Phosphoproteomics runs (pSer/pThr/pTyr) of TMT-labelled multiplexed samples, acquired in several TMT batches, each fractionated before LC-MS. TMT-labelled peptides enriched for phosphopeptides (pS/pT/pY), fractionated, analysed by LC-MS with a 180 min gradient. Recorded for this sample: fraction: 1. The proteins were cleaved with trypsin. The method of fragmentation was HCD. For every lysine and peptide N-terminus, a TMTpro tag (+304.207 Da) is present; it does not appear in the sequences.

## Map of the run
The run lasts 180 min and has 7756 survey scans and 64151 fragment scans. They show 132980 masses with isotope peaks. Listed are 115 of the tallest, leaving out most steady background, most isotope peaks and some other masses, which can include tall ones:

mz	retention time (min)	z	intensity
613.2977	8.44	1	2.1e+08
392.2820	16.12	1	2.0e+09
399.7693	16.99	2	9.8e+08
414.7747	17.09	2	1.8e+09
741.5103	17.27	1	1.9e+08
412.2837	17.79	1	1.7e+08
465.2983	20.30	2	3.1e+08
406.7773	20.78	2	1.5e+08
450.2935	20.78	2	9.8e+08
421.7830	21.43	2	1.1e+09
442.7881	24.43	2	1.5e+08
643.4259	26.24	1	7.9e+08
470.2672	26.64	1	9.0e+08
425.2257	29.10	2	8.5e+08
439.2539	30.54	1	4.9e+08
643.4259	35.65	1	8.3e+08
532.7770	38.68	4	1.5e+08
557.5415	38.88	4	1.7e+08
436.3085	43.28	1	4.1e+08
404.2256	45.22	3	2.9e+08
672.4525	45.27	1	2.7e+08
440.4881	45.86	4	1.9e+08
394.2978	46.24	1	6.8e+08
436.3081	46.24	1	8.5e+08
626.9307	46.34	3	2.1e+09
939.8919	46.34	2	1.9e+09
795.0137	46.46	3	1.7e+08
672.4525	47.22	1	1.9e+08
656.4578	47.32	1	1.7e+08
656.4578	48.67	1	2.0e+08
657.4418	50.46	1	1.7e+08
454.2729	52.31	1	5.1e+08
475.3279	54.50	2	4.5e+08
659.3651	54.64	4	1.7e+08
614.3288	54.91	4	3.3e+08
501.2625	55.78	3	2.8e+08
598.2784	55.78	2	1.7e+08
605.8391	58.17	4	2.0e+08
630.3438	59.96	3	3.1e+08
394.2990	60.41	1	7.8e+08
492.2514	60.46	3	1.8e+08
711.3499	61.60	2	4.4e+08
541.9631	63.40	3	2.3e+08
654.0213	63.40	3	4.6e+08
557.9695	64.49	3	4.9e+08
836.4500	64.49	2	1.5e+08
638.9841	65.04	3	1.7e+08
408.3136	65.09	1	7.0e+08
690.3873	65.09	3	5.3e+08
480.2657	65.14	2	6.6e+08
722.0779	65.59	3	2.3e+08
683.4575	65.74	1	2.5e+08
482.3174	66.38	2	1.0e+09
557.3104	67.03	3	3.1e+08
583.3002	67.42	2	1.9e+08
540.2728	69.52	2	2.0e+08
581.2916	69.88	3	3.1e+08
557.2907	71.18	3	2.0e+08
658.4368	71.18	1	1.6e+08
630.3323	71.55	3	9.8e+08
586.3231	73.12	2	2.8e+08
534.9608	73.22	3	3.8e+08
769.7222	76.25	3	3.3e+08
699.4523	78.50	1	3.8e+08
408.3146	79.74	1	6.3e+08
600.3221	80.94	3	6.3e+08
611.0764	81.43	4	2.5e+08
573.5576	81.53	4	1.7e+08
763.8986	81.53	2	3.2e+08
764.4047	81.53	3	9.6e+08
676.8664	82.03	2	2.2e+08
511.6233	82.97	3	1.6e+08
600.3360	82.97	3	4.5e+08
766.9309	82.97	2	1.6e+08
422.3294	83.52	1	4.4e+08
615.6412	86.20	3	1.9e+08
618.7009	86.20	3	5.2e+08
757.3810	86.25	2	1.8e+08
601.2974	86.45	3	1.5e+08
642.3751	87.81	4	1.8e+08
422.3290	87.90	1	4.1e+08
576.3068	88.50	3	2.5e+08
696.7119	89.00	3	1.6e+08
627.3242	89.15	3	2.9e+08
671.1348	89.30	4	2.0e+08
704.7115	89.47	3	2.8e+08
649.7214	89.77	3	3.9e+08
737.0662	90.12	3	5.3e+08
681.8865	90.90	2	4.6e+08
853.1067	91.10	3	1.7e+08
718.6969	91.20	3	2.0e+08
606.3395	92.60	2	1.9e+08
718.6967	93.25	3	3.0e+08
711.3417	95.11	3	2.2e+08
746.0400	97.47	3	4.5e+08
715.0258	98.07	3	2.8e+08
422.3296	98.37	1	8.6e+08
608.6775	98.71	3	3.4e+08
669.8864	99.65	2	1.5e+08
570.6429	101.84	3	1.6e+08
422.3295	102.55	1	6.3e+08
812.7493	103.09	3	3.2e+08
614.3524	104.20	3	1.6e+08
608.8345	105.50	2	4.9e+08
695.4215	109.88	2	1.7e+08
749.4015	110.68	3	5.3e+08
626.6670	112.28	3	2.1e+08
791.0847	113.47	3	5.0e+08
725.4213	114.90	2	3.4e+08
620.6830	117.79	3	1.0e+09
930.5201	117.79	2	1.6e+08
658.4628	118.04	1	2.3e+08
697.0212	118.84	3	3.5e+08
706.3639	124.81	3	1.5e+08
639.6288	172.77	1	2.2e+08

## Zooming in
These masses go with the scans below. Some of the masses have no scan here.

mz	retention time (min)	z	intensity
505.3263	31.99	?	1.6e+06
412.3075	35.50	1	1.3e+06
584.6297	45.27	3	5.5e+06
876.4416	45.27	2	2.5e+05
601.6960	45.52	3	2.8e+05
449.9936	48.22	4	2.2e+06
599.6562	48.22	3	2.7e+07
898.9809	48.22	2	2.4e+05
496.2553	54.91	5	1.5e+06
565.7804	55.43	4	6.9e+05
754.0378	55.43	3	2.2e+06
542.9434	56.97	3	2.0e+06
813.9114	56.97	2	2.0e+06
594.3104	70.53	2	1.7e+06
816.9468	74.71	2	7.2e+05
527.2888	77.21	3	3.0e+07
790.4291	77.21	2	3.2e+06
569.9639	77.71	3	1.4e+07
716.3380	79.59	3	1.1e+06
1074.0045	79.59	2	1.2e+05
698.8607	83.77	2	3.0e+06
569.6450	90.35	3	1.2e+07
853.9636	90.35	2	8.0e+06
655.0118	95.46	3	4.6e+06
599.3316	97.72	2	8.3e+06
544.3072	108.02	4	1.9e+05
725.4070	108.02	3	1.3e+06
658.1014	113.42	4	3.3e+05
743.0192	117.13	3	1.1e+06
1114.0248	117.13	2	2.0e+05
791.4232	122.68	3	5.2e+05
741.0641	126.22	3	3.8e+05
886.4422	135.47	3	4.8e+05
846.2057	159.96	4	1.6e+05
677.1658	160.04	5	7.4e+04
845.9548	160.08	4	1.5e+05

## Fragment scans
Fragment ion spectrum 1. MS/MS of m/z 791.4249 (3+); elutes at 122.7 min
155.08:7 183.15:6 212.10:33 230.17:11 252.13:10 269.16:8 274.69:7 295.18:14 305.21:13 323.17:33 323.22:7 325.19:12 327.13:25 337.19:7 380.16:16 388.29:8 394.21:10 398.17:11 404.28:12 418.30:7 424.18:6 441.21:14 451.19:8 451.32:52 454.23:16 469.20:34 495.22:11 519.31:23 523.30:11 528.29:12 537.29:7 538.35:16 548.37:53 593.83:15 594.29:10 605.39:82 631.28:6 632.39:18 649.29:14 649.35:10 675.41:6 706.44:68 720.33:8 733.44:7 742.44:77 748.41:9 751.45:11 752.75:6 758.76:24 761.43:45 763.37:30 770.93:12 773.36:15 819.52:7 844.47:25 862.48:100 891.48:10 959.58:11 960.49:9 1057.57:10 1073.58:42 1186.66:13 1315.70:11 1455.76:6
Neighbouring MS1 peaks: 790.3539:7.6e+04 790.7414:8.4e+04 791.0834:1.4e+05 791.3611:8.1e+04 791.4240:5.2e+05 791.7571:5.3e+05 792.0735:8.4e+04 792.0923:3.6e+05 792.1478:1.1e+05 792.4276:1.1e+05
Interpreted peaks: y(1) (451.32) | y(2) (548.37) | y(2)^2 (274.69) | y(3) (605.39) | y(4) (706.44) | y(5) (819.52) | y(7) (1057.57) | b(1) (404.28) | b(2) (519.31) | b(3) (632.39) | b(4) (761.43) | b(5) (862.48) | b(7) (1073.58) | b(8) (1186.66) | b(9) (1315.70) | y(7)-98 (959.58) | b(5)-18 (844.47) | b(11)-98 (1455.76) | a(4) (733.44) | parent-98^3 (758.76) | internal-GP (155.08) | internal-PN (212.10) | internal-PNL (325.19) | internal-PNLE (454.23) | whole tag (305.21)
First choice: VDIETPNLEGT(+79.97)LTGPK
ID confidence: very strong, 99%

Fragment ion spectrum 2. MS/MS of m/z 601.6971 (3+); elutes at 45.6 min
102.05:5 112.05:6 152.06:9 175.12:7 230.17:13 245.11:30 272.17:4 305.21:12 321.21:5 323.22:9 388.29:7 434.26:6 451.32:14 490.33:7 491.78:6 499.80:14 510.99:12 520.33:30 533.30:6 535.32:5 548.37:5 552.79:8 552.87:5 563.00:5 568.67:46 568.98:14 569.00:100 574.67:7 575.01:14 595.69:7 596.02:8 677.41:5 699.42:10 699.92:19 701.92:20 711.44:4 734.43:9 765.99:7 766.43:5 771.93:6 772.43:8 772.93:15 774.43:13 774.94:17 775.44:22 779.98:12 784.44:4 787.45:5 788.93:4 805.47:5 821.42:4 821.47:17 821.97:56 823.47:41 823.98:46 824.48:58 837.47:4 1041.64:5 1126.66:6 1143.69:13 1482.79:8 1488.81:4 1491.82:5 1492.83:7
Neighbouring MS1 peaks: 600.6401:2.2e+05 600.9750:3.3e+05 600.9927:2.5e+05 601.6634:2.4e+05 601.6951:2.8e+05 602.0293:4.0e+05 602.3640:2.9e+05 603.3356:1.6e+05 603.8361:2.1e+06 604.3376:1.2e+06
Interpreted peaks: y(2) (245.11) | y(3) (677.41) | y(4) (734.43) | y(5) (805.47) | b(7)^2 (499.80) | b(8)^2 (535.32) | b(9) (1126.66) | b(10)^2 (779.98) | y(5)-18 (787.45) | b(4)-17 (711.44) | parent-18^3 (595.69) | parent-17^3 (596.02) | immonium E (102.05) | whole tag (305.21)
First choice: ARPVAAQAGKPE
ID confidence: weak, 40%

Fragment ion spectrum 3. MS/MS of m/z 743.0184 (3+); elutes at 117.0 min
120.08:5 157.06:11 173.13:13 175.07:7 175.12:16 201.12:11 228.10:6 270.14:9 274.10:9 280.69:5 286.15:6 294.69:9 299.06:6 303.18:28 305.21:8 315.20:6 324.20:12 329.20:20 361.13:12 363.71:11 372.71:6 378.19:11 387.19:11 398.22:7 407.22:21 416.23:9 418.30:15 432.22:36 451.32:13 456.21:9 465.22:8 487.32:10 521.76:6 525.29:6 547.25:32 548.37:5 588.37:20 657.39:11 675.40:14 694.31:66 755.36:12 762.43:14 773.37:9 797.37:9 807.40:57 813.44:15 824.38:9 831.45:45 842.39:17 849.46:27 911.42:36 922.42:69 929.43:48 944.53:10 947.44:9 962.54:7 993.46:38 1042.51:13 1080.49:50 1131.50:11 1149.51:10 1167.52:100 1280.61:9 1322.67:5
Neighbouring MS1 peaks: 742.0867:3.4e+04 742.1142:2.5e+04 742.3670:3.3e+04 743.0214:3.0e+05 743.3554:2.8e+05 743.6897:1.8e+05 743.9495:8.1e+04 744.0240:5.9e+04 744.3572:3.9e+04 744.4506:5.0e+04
Interpreted peaks: y(1) (175.12) | y(2) (303.18) | y(3) (432.22) | y(4) (547.25) | y(5) (694.31) | y(6) (807.40) | y(7) (922.42) | y(8) (993.46) | y(9) (1080.49) | y(10) (1167.52) | y(11) (1280.61) | b(1) (418.30) | b(4) (773.37) | b(6) (947.44) | y(2)-17 (286.15) | y(10)-18 (1149.51) | b(2)-98 (487.32) | b(3)-98 (588.37) | b(4)-98 (675.40) | b(4)-18 (755.36) | b(5)-98 (762.43) | b(5)-18 (842.39) | b(6)-98 (849.46) | b(6)-18 (929.43) | b(7)-98 (962.54) | b(7)-18 (1042.51) | b(11)-98 (1322.67) | internal-SS-18 (157.06) | internal-SI-28 (173.13) | internal-SS (175.07) | internal-SI (201.12) | internal-SAD (274.10) | internal-SSAD (361.13) | immonium F (120.08) | whole tag (305.21)
First choice: LS(+79.97)TSSSISSADLFDEQR
ID confidence: strong, 95%

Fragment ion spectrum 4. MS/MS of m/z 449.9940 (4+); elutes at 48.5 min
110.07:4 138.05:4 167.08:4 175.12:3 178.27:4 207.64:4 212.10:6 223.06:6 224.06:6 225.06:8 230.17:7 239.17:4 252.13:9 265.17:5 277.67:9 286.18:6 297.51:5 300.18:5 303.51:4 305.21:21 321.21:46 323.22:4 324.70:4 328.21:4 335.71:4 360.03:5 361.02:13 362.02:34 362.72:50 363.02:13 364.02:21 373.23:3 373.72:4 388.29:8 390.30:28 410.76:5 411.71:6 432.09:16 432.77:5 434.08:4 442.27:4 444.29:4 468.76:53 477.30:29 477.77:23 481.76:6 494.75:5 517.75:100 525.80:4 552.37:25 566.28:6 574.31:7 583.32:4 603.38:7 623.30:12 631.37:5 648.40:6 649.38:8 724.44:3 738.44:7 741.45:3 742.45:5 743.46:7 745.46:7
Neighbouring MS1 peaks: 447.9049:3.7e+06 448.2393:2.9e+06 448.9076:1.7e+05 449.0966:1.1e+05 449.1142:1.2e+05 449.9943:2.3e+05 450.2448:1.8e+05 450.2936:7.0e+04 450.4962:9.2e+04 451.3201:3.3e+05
Interpreted peaks: y(2) (552.37) | b(3)^2 (328.21) | b(4)^2 (411.71) | b(6)^2 (517.75) | b(7)^2 (566.28) | b(8)^2 (623.30) | y(3)-18 (648.40) | y(3)-17 (649.38) | y(3)-18^2 (324.70) | y(4)-18^2 (373.23) | y(4)-17^2 (373.72) | b(4)-98 (724.44) | b(4)-98^2 (362.72) | b(6)-98^2 (468.76) | b(8)-98^2 (574.31) | internal-PN (212.10) | whole tag (305.21)
First choice: RPPS(+79.97)PDPNTK
ID confidence: very strong, 98%

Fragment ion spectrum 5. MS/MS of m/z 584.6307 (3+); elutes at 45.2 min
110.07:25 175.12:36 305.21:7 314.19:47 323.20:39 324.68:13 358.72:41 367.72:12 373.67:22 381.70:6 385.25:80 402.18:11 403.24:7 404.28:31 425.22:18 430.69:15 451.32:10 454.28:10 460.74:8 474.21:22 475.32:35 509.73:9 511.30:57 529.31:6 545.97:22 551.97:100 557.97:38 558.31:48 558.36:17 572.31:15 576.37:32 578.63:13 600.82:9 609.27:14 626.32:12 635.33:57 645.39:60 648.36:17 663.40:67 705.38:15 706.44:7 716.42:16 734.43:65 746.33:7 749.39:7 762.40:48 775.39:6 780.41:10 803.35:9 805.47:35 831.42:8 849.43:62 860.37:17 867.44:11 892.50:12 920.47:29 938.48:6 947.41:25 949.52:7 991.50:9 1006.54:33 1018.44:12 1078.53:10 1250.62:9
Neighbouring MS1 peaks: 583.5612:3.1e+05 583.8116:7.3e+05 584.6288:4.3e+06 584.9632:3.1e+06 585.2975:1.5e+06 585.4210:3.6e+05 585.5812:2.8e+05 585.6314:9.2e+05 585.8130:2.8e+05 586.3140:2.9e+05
Interpreted peaks: y(1) (175.12) | y(3) (385.25) | y(5) (609.27) | y(6) (746.33) | y(6)^2 (373.67) | y(7) (803.35) | y(7)^2 (402.18) | y(8) (860.37) | y(8)^2 (430.69) | y(9) (947.41) | y(9)^2 (474.21) | y(10) (1018.44) | y(10)^2 (509.73) | b(1) (404.28) | b(2) (475.32) | b(3) (576.37) | b(4) (663.40) | b(5) (734.43) | b(6) (805.47) | b(7) (892.50) | b(8) (949.52) | b(9) (1006.54) | b(10)^2 (572.31) | b(11)^2 (600.82) | y(4)-98 (454.28) | y(5)-98 (511.30) | y(6)-98 (648.36) | y(6)-98^2 (324.68) | y(7)-98 (705.38) | y(8)-98 (762.40) | y(8)-98^2 (381.70) | y(9)-98 (849.43) | y(9)-98^2 (425.22) | y(10)-98 (920.47) | y(10)-98^2 (460.74) | y(11)-98 (991.50) | y(12)-98 (1078.53) | y(14)-98 (1250.62) | b(3)-18 (558.36) | b(4)-18 (645.39) | b(5)-18 (716.42) | b(12)-98^2 (635.33) | a(5) (706.44) | parent-98^3 (551.97) | parent-18^3 (578.63) | immonium H (110.07) | whole tag (305.21)
First choice: VATSAASGGHGS(+79.97)PLR
ID confidence: very strong, 99%

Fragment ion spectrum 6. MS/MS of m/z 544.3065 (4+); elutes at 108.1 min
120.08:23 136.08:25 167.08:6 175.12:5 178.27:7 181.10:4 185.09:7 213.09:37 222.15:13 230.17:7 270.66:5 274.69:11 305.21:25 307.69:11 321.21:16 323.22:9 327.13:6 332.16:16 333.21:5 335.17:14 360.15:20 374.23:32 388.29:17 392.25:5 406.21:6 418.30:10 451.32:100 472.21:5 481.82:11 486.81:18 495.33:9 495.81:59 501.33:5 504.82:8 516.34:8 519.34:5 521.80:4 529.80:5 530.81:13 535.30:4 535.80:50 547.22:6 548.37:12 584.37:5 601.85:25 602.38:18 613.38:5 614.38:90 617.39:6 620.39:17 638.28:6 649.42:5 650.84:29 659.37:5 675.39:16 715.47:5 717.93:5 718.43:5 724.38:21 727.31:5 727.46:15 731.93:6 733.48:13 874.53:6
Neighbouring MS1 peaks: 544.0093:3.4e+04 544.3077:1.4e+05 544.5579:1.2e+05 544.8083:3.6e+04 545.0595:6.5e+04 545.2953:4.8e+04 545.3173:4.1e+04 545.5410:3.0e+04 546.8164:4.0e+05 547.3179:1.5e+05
Interpreted peaks: y(1) (451.32) | y(2) (614.38) | y(2)^2 (307.69) | y(3) (727.46) | y(4) (874.53) | b(1) (472.21) | b(6)^2 (650.84) | b(7)^2 (724.38) | y(6)-17^2 (535.30) | b(3)-18 (638.28) | b(4)-98^2 (495.81) | b(4)-18^2 (535.80) | b(6)-98^2 (601.85) | b(7)-98^2 (675.39) | b(8)-98^2 (731.93) | internal-PS-18 (167.08) | internal-PS (185.09) | internal-PD (213.09) | internal-PDF (360.15) | internal-PSK (617.39) | immonium F (120.08) | immonium Y (136.08) | whole tag (305.21)
First choice: S(+79.97)PSKPDFLYK
ID confidence: strong, 95%

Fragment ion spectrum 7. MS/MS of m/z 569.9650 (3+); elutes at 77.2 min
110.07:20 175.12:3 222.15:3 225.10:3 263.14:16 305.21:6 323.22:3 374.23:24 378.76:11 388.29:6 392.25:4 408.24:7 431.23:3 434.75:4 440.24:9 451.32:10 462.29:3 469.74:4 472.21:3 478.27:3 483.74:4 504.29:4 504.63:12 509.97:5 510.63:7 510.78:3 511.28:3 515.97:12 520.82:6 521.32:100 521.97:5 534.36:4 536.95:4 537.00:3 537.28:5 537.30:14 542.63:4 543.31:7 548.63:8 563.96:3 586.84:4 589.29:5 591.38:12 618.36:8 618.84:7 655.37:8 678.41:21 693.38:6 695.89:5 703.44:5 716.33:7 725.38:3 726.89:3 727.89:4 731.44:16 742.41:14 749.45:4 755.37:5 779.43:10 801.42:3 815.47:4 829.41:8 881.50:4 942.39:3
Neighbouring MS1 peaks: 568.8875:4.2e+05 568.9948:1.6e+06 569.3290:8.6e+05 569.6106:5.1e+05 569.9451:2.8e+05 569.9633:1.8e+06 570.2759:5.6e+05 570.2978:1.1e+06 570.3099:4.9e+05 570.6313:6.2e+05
Interpreted peaks: y(1) (451.32) | y(3) (655.37) | y(4) (742.41) | y(5)^2 (440.24) | y(8)^2 (618.84) | b(1) (472.21) | b(3) (716.33) | b(4) (829.41) | b(5)^2 (483.74) | y(2)-64 (534.36) | y(3)-64 (591.38) | y(4)-64 (678.41) | y(4)-17 (725.38) | y(5)-64 (815.47) | y(5)-64^2 (408.24) | y(5)-18^2 (431.23) | y(8)-64^2 (586.84) | b(3)-98 (618.36) | b(4)-98 (731.44) | b(5)-98^2 (434.75) | b(6)-98^2 (478.27) | a(4) (801.42) | parent-98^3 (537.30) | parent-64^3 (548.63) | parent-18^3 (563.96) | immonium H (110.07) | whole tag (305.21)
First choice: S(+79.97)PFLHSGM(+15.99)K
ID confidence: very strong, 99%

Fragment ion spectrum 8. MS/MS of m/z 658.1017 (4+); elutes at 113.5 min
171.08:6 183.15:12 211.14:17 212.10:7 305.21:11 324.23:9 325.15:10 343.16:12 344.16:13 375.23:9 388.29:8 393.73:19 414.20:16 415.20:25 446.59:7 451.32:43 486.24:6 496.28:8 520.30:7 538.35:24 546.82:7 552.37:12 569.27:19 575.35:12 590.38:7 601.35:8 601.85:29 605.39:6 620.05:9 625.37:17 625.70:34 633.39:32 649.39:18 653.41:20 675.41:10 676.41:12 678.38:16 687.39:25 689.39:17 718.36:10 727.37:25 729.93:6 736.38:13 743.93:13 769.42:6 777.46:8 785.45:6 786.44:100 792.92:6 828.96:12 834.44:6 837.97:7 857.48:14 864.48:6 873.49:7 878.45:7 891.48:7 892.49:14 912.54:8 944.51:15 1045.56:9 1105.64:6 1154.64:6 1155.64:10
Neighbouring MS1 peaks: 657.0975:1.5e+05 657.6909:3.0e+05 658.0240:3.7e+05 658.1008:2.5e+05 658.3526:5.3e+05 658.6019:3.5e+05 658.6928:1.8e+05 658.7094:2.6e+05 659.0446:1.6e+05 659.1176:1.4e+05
Interpreted peaks: y(3) (375.23) | y(5) (575.35) | y(6) (689.39) | y(7) (786.44) | y(7)^2 (393.73) | y(8) (857.48) | y(9) (944.51) | y(10) (1045.56) | b(11)^2 (736.38) | b(12)^2 (792.92) | y(7)-17 (769.42) | b(11)-98^2 (687.39) | b(11)-18^2 (727.37) | b(12)-98^2 (743.93) | b(13)-18^2 (834.44) | b(14)-98^2 (837.97) | b(15)-98^2 (873.49) | whole tag (305.21)
First choice: S(+79.97)ISLTRPGSSTLTSAPNSILSR
ID confidence: weak, 55%
Competing matches: SIS(+79.97)LTRPGSSTLTSAPNSILSR - very weak, 15%; SISLTRPGS(+79.97)STLTSAPNSILSR - very weak, 5%; SISLTRPGSS(+79.97)TLTSAPNSILSR - very weak, 5%
Too few site-determining ions to place the modification firmly.

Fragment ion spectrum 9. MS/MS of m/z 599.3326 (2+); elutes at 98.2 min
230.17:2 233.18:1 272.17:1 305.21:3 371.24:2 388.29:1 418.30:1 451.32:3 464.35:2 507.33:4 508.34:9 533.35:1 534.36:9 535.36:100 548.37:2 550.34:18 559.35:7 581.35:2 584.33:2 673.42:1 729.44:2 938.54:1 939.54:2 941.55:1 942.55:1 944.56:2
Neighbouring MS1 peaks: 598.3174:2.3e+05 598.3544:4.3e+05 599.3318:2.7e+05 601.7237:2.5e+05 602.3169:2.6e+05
Interpreted peaks: y(2) (272.17) | y(3) (371.24) | b(4)-98 (729.44) | parent-98^2 (550.34) | whole tag (305.21)
First choice: S(+79.97)LLEVPR
ID confidence: very weak, 25%

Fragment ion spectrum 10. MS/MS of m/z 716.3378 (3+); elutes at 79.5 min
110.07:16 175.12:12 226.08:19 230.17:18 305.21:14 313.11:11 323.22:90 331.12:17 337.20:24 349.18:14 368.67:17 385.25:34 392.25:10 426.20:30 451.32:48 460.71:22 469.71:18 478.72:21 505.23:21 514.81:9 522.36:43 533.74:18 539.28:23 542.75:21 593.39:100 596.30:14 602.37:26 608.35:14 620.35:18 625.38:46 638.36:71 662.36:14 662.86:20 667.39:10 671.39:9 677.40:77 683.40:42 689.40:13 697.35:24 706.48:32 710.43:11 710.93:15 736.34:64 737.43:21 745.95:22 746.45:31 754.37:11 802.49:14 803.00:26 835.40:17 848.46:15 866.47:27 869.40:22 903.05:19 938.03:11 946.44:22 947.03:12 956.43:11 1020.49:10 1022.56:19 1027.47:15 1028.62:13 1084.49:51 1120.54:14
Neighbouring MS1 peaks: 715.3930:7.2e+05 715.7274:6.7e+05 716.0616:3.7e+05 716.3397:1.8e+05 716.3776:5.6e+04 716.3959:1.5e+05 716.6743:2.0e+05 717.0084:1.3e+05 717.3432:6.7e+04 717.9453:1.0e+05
Interpreted peaks: y(1) (175.12) | y(3) (385.25) | y(6) (736.34) | y(6)^2 (368.67) | y(7) (835.40) | y(10) (1120.54) | b(1) (392.25) | b(2) (539.28) | b(3) (596.30) | b(4) (697.35) | b(5) (754.37) | b(6) (869.40) | b(7) (956.43) | b(8) (1027.47) | b(9) (1084.49) | y(6)-98 (638.36) | y(7)-98 (737.43) | y(8)-98 (866.47) | y(8)-18 (946.44) | y(10)-98 (1022.56) | b(9)-64 (1020.49) | internal-GTGD (331.12) | whole tag (305.21)
First choice: SM(+15.99)GTGDSAGVEVPSS(+79.97)PLR
ID confidence: strong, 85%
Competing matches: SM(+15.99)GTGDSAGVEVPS(+79.97)SPLR - very weak, 10%
Too few site-determining ions to place the modification firmly.

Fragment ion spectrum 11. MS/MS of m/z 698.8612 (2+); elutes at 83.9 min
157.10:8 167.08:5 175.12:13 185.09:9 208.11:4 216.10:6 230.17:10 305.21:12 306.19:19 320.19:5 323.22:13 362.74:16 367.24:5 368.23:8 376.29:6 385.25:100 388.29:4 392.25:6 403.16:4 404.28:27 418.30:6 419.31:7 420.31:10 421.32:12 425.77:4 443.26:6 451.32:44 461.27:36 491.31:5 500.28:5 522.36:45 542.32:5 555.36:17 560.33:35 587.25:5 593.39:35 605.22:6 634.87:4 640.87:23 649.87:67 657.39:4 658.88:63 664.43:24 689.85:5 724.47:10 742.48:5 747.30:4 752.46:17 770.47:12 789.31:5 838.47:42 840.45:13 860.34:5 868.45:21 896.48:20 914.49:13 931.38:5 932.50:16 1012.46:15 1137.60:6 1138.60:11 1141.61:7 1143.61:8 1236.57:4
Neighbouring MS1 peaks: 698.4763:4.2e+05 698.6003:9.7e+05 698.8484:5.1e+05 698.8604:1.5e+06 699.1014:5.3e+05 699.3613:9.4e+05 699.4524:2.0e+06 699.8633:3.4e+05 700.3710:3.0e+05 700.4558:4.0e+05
Interpreted peaks: y(1) (175.12) | y(3) (385.25) | y(4) (500.28) | y(7) (838.47) | b(1) (392.25) | b(6) (1012.46) | y(3)-18 (367.24) | y(3)-17 (368.23) | b(2)-98 (461.27) | b(6)-98 (914.49) | parent-98^2 (649.87) | parent-18^2 (689.85) | whole tag (305.21)
First choice: SS(+79.97)PQLDPLR
ID confidence: very strong, 99%

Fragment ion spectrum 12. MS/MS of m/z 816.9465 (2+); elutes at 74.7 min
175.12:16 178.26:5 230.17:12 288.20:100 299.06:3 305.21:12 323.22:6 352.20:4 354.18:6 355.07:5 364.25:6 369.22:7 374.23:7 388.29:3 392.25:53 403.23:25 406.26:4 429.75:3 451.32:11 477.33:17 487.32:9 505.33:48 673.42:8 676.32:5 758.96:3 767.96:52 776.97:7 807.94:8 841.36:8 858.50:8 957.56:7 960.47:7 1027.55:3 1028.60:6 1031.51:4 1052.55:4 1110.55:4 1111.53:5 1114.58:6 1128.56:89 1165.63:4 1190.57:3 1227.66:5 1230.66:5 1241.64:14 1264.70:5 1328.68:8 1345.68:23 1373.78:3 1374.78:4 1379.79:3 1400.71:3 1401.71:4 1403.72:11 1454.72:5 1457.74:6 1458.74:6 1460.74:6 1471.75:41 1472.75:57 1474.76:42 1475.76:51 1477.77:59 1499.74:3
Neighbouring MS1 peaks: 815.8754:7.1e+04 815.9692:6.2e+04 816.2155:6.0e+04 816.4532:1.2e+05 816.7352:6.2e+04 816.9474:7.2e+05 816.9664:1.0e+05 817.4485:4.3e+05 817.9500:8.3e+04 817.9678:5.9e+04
Interpreted peaks: y(1) (175.12) | y(2) (288.20) | y(3) (403.23) | y(6) (676.32) | y(9) (960.47) | y(10) (1031.51) | y(11) (1128.56) | y(12) (1241.64) | b(1) (392.25) | b(2) (505.33) | b(4) (673.42) | b(6) (858.50) | b(7) (957.56) | b(8) (1028.60) | b(10) (1230.66) | b(11) (1345.68) | y(11)-18 (1110.55) | y(11)-17 (1111.53) | b(2)-18 (487.32) | a(1) (364.25) | a(2) (477.33) | parent-18^2 (807.94) | internal-PAGQ (354.18) | whole tag (305.21)
First choice: SIPAGQVASDDLR
ID confidence: very strong, 99%

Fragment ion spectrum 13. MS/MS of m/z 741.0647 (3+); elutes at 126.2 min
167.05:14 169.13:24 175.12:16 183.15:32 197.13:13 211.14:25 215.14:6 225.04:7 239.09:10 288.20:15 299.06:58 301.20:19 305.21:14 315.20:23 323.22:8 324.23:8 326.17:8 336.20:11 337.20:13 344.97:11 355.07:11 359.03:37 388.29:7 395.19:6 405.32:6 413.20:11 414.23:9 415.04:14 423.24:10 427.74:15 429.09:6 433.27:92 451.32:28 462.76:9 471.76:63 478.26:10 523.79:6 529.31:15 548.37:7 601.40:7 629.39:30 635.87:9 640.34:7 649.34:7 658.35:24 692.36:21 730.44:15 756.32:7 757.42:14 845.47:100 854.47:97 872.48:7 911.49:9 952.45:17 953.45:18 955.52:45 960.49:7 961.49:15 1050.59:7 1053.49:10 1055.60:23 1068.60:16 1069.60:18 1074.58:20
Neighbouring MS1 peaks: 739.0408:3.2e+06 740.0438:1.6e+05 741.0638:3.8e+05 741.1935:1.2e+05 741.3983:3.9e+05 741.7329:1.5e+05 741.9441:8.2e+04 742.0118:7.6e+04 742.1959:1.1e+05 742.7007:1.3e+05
Interpreted peaks: y(1) (175.12) | y(2) (288.20) | y(6) (756.32) | y(8) (952.45) | y(9) (1053.49) | y(11)^2 (640.34) | b(1) (433.27) | b(3) (629.39) | b(4) (730.44) | b(5) (845.47) | b(7) (1055.60) | y(5)-98 (529.31) | y(6)-98 (658.35) | y(7)-98 (757.42) | y(8)-98 (854.47) | y(8)-98^2 (427.74) | y(9)-98 (955.52) | y(9)-98^2 (478.26) | y(10)-98 (1068.60) | a(3) (601.40) | internal-PV-28 (169.13) | internal-PL-28 (183.15) | internal-PV (197.13) | internal-PL (211.14) | internal-LT (215.14) | internal-PLL (324.23) | internal-DPL (326.17) | internal-PVTD (413.20) | whole tag (305.21) | y(8) 13C (953.45) | y(10)-98 13C (1069.60)
First choice: QPVTDPLLTPVETAS(+79.97)IR
ID confidence: strong, 85%
Competing matches: QPVTDPLLTPVET(+79.97)ASIR - very weak, 15%
Too few site-determining ions to place the modification firmly.

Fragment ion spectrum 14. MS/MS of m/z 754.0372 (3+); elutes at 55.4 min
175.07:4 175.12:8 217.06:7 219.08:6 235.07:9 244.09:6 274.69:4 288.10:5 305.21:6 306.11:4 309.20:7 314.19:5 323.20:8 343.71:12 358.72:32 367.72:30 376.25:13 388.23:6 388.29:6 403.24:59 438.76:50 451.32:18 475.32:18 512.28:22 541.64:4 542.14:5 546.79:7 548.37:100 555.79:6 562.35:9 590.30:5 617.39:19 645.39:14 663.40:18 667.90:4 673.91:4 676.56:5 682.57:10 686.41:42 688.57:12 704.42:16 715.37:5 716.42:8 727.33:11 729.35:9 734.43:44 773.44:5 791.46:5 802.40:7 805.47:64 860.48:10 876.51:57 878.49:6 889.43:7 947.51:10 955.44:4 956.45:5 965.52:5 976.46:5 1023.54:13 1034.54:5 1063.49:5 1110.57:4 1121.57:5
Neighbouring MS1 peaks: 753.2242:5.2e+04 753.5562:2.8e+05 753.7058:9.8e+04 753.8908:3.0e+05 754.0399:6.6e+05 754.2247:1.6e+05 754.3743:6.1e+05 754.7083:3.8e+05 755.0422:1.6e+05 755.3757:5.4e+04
Interpreted peaks: y(1) (451.32) | y(2) (548.37) | y(2)^2 (274.69) | y(3) (715.37) | y(4) (802.40) | y(5) (889.43) | y(6) (976.46) | y(7) (1063.49) | b(1) (376.25) | b(2) (475.32) | b(3) (562.35) | b(4) (663.40) | b(5) (734.43) | b(6) (805.47) | b(7) (876.51) | b(8) (1023.54) | b(9) (1110.57) | y(3)-98 (617.39) | y(3)-98^2 (309.20) | y(4)-98 (704.42) | y(5)-98 (791.46) | y(6)-98 (878.49) | y(7)-98 (965.52) | b(4)-18 (645.39) | b(5)-18 (716.42) | internal-SS (175.07) | internal-M(+15.99)S-18 (217.06) | internal-AM(+15.99) (219.08) | internal-M(+15.99)S (235.07) | internal-AM(+15.99)S-18 (288.10) | internal-AM(+15.99)S (306.11) | whole tag (305.21)
First choice: AVSTAAAM(+15.99)SSSSSSS(+79.97)PK
ID confidence: very strong, 99%

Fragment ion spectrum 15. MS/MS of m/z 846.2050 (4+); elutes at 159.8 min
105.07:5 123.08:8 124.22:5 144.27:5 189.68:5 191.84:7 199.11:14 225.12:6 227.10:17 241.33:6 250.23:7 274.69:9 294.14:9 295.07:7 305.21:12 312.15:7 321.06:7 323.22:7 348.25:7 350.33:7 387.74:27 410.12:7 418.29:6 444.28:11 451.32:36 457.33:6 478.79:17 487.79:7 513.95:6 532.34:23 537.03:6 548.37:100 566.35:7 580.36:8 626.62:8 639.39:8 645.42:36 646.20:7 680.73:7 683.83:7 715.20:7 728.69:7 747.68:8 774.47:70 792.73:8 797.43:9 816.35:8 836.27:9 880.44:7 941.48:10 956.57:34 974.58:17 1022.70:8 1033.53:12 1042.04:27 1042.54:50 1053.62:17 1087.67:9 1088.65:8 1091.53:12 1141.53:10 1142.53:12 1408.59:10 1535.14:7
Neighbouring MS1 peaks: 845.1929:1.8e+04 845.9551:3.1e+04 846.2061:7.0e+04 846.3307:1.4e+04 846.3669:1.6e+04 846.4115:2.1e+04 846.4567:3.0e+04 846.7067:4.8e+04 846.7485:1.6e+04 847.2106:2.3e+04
Interpreted peaks: y(1) (451.32) | y(2) (548.37) | y(2)^2 (274.69) | y(4)^2 (387.74) | y(14)^2 (941.48) | b(2) (532.34) | b(3) (645.42) | b(4) (774.47) | b(6) (974.58) | b(7) (1087.67) | y(17)-98^2 (1042.04) | b(6)-18 (956.57) | internal-PE-28 (199.11) | internal-PE (227.10) | internal-PDV (312.15) | whole tag (305.21) | y(17)-98^2 13C (1042.54)
First choice: NLIELSLLPSDTGRPDVFS(+79.97)PAPEPK isolated at M+1
ID confidence: moderate, 75%
Competing matches: NLIELSLLPSDT(+79.97)GRPDVFSPAPEPK isolated at M+1 - very weak, 10%; NLIELSLLPS(+79.97)DTGRPDVFSPAPEPK isolated at M+1 - very weak, 5%
Too few site-determining ions to place the modification firmly.

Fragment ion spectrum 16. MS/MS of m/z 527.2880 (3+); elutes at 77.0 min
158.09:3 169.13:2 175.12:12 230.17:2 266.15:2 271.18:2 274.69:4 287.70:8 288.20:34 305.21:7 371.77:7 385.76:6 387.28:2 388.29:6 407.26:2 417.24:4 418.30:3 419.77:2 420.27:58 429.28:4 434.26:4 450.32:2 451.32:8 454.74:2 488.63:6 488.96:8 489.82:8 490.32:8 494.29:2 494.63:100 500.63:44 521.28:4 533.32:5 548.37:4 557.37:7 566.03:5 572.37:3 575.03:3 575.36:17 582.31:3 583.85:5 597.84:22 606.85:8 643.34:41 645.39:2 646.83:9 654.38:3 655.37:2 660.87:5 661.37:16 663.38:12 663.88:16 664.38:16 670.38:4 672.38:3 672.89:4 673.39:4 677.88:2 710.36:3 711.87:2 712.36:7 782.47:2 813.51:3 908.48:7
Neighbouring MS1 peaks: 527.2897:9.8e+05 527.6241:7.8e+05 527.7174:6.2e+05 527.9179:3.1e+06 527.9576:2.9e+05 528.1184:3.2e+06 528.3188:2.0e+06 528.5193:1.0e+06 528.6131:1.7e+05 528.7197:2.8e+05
Interpreted peaks: y(1) (175.12) | y(2) (288.20) | y(3) (417.24) | y(5) (643.34) | b(1) (418.30) | b(2)^2 (287.70) | b(4)^2 (385.76) | b(7)^2 (582.31) | b(8)^2 (646.83) | y(1)-17 (158.09) | y(2)-17 (271.18) | y(6)-98 (712.36) | y(8)-98 (908.48) | y(8)-98^2 (454.74) | b(2)-17 (557.37) | b(5)-98^2 (420.27) | b(7)-98^2 (533.32) | b(8)-98^2 (597.84) | b(9)-98^2 (654.38) | parent-98^3 (494.63) | parent-18^3 (521.28) | whole tag (305.21)
First choice: LRPVS(+79.97)PEEIR
ID confidence: very strong, 99%

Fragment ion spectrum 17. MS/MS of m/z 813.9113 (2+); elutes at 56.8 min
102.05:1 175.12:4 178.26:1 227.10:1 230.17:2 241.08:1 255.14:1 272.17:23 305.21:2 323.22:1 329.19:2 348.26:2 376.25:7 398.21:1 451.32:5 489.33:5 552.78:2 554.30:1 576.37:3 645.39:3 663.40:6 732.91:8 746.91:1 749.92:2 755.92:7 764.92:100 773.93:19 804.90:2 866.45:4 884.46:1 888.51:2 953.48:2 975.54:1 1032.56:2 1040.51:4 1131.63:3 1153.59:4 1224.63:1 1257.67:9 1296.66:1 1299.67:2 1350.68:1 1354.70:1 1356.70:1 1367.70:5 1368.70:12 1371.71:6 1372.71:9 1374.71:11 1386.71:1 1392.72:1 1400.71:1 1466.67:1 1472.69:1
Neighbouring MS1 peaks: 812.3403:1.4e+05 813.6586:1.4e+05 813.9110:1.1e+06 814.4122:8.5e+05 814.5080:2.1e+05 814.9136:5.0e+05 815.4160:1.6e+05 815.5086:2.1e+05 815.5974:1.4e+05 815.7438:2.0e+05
Interpreted peaks: y(1) (175.12) | y(2) (272.17) | b(1) (376.25) | b(2) (489.33) | b(3) (576.37) | b(4) (663.40) | b(6) (888.51) | b(7) (975.54) | b(8) (1032.56) | b(9) (1131.63) | y(2)-17 (255.14) | y(4)-98 (398.21) | y(6)-98 (554.30) | y(9)-98 (866.45) | y(10)-98 (953.48) | y(11)-98 (1040.51) | y(12)-98 (1153.59) | b(4)-18 (645.39) | b(11)-98 (1257.67) | a(1) (348.26) | parent-98^2 (764.92) | parent-18^2 (804.90) | whole tag (305.21)
First choice: ALSSPQSGVGS(+79.97)PR
ID confidence: very strong, 98%

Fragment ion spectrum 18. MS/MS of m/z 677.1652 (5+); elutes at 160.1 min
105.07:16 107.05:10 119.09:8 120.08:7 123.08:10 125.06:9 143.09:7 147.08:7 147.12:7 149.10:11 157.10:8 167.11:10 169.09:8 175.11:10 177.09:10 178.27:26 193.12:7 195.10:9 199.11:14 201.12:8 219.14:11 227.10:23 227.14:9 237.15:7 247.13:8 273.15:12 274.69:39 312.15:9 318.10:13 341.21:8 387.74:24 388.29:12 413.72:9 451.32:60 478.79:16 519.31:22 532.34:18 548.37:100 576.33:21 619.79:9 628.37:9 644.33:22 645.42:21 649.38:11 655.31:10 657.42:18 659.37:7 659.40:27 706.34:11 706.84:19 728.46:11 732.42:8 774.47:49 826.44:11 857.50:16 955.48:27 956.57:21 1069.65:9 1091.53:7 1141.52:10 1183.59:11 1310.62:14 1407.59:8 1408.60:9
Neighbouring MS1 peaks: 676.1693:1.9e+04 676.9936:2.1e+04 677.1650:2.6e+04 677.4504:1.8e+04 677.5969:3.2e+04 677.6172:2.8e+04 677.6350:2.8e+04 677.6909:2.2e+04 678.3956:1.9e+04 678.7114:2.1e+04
Interpreted peaks: y(1) (451.32) | y(2) (548.37) | y(2)^2 (274.69) | y(4)^2 (387.74) | b(2) (532.34) | b(3) (645.42) | b(4) (774.47) | y(3)-18 (659.40) | b(6)-98 (956.57) | b(7)-98 (1069.65) | internal-PDV (312.15) | immonium F (120.08)
First choice: NLIELS(+79.97)LLPSDTGRPDVFSPAPEPK isolated at M+1
ID confidence: strong, 85%

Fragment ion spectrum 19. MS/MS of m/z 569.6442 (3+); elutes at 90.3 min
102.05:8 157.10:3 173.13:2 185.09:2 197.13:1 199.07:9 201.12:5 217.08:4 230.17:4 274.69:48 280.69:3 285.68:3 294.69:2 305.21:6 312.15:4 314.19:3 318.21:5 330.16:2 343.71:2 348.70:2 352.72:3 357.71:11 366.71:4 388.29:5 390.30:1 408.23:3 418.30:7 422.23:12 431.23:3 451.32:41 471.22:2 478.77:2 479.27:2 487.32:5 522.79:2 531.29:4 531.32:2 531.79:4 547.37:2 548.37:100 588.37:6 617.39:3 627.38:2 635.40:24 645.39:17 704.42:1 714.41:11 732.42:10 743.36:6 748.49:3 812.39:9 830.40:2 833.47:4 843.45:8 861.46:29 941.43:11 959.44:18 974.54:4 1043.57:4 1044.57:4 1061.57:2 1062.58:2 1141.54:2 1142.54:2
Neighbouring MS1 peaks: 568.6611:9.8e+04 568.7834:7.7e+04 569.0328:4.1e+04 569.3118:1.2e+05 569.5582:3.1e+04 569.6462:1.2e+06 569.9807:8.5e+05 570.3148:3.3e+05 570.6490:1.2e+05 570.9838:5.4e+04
Interpreted peaks: y(1) (451.32) | y(2) (548.37) | y(2)^2 (274.69) | y(3) (635.40) | y(3)^2 (318.21) | y(4) (748.49) | b(1) (418.30) | b(4) (743.36) | b(5) (830.40) | b(6) (959.44) | y(3)-18 (617.39) | b(2)-98 (487.32) | b(3)-98 (588.37) | b(4)-98 (645.39) | b(5)-98 (732.42) | b(5)-18 (812.39) | b(6)-98 (861.46) | b(6)-18 (941.43) | b(7)-98 (974.54) | b(8)-98 (1061.57) | b(8)-18 (1141.54) | a(1) (390.30) | internal-SP-28 (157.10) | internal-LS-28 (173.13) | internal-SP (185.09) | internal-SE-18 (199.07) | internal-LS (201.12) | internal-SE (217.08) | internal-SEL-18 (312.15) | internal-SEL (330.16) | immonium E (102.05) | whole tag (305.21) | b(8)-98 13C (1062.58) | b(8)-18 13C (1142.54)
First choice: LS(+79.97)TGSELSPK
ID confidence: strong, 90%
Competing matches: LST(+79.97)GSELSPK - very weak, 5%
Too few site-determining ions to place the modification firmly.

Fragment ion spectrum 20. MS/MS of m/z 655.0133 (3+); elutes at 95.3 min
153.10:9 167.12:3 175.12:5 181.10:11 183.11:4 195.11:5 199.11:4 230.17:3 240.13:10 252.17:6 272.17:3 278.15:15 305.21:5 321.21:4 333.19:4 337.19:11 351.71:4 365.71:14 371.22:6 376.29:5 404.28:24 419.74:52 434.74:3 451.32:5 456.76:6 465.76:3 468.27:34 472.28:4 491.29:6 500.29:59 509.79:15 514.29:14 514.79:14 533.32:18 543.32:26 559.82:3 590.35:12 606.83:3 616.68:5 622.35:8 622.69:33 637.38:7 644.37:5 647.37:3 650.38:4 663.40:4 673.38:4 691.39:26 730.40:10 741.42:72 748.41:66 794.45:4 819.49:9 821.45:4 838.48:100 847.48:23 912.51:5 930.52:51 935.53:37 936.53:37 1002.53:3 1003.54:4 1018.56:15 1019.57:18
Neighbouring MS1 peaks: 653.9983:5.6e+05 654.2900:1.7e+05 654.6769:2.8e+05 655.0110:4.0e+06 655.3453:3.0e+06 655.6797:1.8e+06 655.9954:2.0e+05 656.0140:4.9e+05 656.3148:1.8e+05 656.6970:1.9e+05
Interpreted peaks: y(1) (175.12) | y(3) (333.19) | y(5) (543.32) | y(5)^2 (272.17) | y(6) (644.37) | y(7) (741.42) | y(7)^2 (371.22) | y(8) (838.48) | y(8)^2 (419.74) | y(9) (935.53) | y(9)^2 (468.27) | b(1) (404.28) | b(2) (533.32) | b(3) (590.35) | y(8)-17 (821.45) | y(10)-18 (1018.56) | y(10)-18^2 (509.79) | b(4)-98 (673.38) | b(5)-98 (730.40) | b(7)-98 (930.52) | a(1) (376.29) | parent-98^3 (622.35) | internal-PP-28 (167.12) | internal-TP-18 (181.10) | internal-PP (195.11) | internal-TP (199.11) | whole tag (305.21) | y(9) 13C (936.53) | y(10)-18 13C (1019.57)
First choice: VQ(+0.98)GT(+79.97)GVTPPPTPLGTR
ID confidence: moderate, 75%

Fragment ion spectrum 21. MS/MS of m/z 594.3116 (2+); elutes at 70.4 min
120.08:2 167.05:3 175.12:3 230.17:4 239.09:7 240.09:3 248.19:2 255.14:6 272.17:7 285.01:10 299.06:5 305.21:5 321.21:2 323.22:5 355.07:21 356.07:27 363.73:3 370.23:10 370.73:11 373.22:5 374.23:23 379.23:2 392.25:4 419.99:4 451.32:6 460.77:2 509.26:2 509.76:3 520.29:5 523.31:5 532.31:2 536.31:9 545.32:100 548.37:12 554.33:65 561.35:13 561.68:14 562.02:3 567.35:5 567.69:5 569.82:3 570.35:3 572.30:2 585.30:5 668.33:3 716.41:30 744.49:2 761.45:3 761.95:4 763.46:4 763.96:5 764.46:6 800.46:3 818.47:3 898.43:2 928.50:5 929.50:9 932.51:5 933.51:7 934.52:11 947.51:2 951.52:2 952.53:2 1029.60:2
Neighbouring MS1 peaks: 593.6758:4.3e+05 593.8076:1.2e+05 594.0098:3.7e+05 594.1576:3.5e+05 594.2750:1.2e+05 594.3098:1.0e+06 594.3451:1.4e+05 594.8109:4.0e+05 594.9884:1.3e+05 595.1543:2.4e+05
Interpreted peaks: y(1) (175.12) | y(2) (272.17) | y(3) (373.22) | y(4) (520.29) | y(6) (716.41) | b(3) (668.33) | y(2)-17 (255.14) | b(3)-98 (570.35) | b(5)-98 (818.47) | b(5)-18 (898.43) | parent-98^2 (545.32) | parent-18^2 (585.30) | immonium F (120.08) | whole tag (305.21)
First choice: S(+79.97)PVFTPR
ID confidence: very strong, 99%

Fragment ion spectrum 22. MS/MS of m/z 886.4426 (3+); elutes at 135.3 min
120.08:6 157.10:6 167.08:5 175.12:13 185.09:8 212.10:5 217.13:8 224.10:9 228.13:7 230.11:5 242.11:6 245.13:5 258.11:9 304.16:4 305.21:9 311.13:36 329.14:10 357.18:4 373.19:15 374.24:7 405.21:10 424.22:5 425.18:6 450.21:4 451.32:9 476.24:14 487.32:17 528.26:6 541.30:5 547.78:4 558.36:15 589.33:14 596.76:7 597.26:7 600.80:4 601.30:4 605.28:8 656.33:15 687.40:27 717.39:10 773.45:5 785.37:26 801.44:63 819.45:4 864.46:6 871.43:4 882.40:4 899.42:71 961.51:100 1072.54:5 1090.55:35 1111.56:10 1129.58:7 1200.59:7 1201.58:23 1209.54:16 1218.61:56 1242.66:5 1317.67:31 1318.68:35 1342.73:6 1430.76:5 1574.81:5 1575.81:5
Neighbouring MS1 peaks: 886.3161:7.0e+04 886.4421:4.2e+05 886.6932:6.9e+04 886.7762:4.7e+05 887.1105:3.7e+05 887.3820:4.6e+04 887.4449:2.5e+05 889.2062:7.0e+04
Interpreted peaks: y(1) (175.12) | y(2) (304.16) | y(3) (405.21) | y(4) (476.24) | y(5) (589.33) | y(6) (717.39) | y(7) (864.46) | y(8) (961.51) | y(9) (1090.55) | y(10) (1218.61) | y(11) (1317.67) | y(12) (1430.76) | y(14) (1574.81) | b(3) (656.33) | b(4) (785.37) | b(5) (899.42) | y(4)-17^2 (230.11) | y(7)-17^2 (424.22) | y(9)-18 (1072.54) | y(10)-18 (1200.59) | y(10)-17 (1201.58) | y(10)-18^2 (600.80) | b(2)-98 (487.32) | b(3)-98 (558.36) | b(4)-98 (687.40) | b(5)-98 (801.44) | b(5)-17 (882.40) | b(9)-98 (1129.58) | b(9)-18 (1209.54) | b(10)-98 (1242.66) | a(5) (871.43) | internal-PS-28 (157.10) | internal-PS-18 (167.08) | internal-PS (185.09) | internal-NP (212.10) | internal-PF-28 (217.13) | internal-PSG-18 (224.10) | internal-VQ (228.13) | internal-PSG (242.11) | internal-PF (245.13) | internal-QE (258.11) | internal-PSGS (329.14) | internal-VQE (357.18) | internal-PFQ (373.19) | internal-PSGSLV (541.30) | immonium F (120.08) | whole tag (305.21) | y(10)-18^2 13C (601.30) | y(11) 13C (1318.68) | y(14) 13C (1575.81)
First choice: S(+79.97)LAENPSGSLVQEPFQLATER
ID confidence: very strong, 98%

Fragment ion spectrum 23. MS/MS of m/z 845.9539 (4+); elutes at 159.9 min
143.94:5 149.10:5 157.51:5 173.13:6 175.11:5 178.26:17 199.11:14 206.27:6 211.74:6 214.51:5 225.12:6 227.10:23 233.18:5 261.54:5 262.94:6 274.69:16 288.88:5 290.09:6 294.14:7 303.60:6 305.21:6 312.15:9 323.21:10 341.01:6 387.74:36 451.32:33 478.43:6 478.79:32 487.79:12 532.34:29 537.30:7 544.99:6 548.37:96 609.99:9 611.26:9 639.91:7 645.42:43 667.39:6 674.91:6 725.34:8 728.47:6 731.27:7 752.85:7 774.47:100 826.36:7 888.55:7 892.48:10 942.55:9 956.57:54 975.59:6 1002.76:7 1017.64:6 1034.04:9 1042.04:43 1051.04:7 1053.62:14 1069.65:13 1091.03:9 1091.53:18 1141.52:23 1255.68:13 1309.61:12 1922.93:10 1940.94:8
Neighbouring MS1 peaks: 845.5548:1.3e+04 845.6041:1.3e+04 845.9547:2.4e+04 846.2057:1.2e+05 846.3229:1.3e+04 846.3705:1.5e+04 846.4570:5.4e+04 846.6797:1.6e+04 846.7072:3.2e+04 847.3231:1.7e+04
Interpreted peaks: y(1) (451.32) | y(2) (548.37) | y(2)^2 (274.69) | y(4)^2 (387.74) | y(6) (942.55) | y(17)^2 (1091.03) | b(2) (532.34) | b(3) (645.42) | b(4) (774.47) | y(14)-98^2 (892.48) | y(17)-98^2 (1042.04) | b(6)-18 (956.57) | b(7)-18 (1069.65) | internal-PE-28 (199.11) | internal-PE (227.10) | internal-PDV (312.15) | whole tag (305.21) | y(17)^2 13C (1091.53)
First choice: NLIELSLLPSDTGRPDVFS(+79.97)PAPEPK
ID confidence: moderate, 70%
Competing matches: NLIELSLLPSDT(+79.97)GRPDVFSPAPEPK - very weak, 10%; NLIELS(+79.97)LLPSDTGRPDVFSPAPEPK - very weak, 5%
Too few site-determining ions to place the modification firmly.

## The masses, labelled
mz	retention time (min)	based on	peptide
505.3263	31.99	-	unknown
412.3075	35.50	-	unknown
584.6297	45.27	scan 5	VATSAASGGHGS(+79.97)PLR
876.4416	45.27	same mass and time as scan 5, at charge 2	VATSAASGGHGS(+79.97)PLR
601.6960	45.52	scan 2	ARPVAAQAGKPE (only a guess)
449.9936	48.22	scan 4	RPPS(+79.97)PDPNTK
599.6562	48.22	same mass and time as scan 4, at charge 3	RPPS(+79.97)PDPNTK
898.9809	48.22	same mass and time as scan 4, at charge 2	RPPS(+79.97)PDPNTK
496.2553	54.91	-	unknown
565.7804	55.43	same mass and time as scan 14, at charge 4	AVSTAAAM(+15.99)SSSSSSS(+79.97)PK
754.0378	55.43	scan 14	AVSTAAAM(+15.99)SSSSSSS(+79.97)PK
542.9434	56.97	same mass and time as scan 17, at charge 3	ALSSPQSGVGS(+79.97)PR
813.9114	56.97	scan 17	ALSSPQSGVGS(+79.97)PR
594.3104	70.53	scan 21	S(+79.97)PVFTPR
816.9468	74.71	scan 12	SIPAGQVASDDLR
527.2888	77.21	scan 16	LRPVS(+79.97)PEEIR
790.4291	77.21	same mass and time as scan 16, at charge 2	LRPVS(+79.97)PEEIR
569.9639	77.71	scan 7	S(+79.97)PFLHSGM(+15.99)K
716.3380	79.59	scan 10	SM(+15.99)GTGDSAGVEVPSS(+79.97)PLR (site uncertain)
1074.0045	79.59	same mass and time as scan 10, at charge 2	SM(+15.99)GTGDSAGVEVPSS(+79.97)PLR (site uncertain)
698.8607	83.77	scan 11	SS(+79.97)PQLDPLR
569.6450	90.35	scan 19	LS(+79.97)TGSELSPK (site uncertain)
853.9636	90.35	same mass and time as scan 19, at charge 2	LS(+79.97)TGSELSPK (site uncertain)
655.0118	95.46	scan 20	VQ(+0.98)GT(+79.97)GVTPPPTPLGTR (uncertain)
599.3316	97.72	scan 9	S(+79.97)LLEVPR (only a guess)
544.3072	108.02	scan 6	S(+79.97)PSKPDFLYK
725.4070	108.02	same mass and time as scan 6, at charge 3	S(+79.97)PSKPDFLYK
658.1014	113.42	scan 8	S(+79.97)ISLTRPGSSTLTSAPNSILSR (uncertain)
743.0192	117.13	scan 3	LS(+79.97)TSSSISSADLFDEQR
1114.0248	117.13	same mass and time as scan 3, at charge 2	LS(+79.97)TSSSISSADLFDEQR
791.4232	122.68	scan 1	VDIETPNLEGT(+79.97)LTGPK
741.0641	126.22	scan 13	QPVTDPLLTPVETAS(+79.97)IR (site uncertain)
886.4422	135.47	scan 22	S(+79.97)LAENPSGSLVQEPFQLATER
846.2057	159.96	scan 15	NLIELSLLPSDTGRPDVFS(+79.97)PAPEPK isolated at M+1 (site uncertain)
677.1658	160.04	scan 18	NLIELS(+79.97)LLPSDTGRPDVFSPAPEPK isolated at M+1
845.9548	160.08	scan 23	NLIELSLLPSDTGRPDVFS(+79.97)PAPEPK (site uncertain)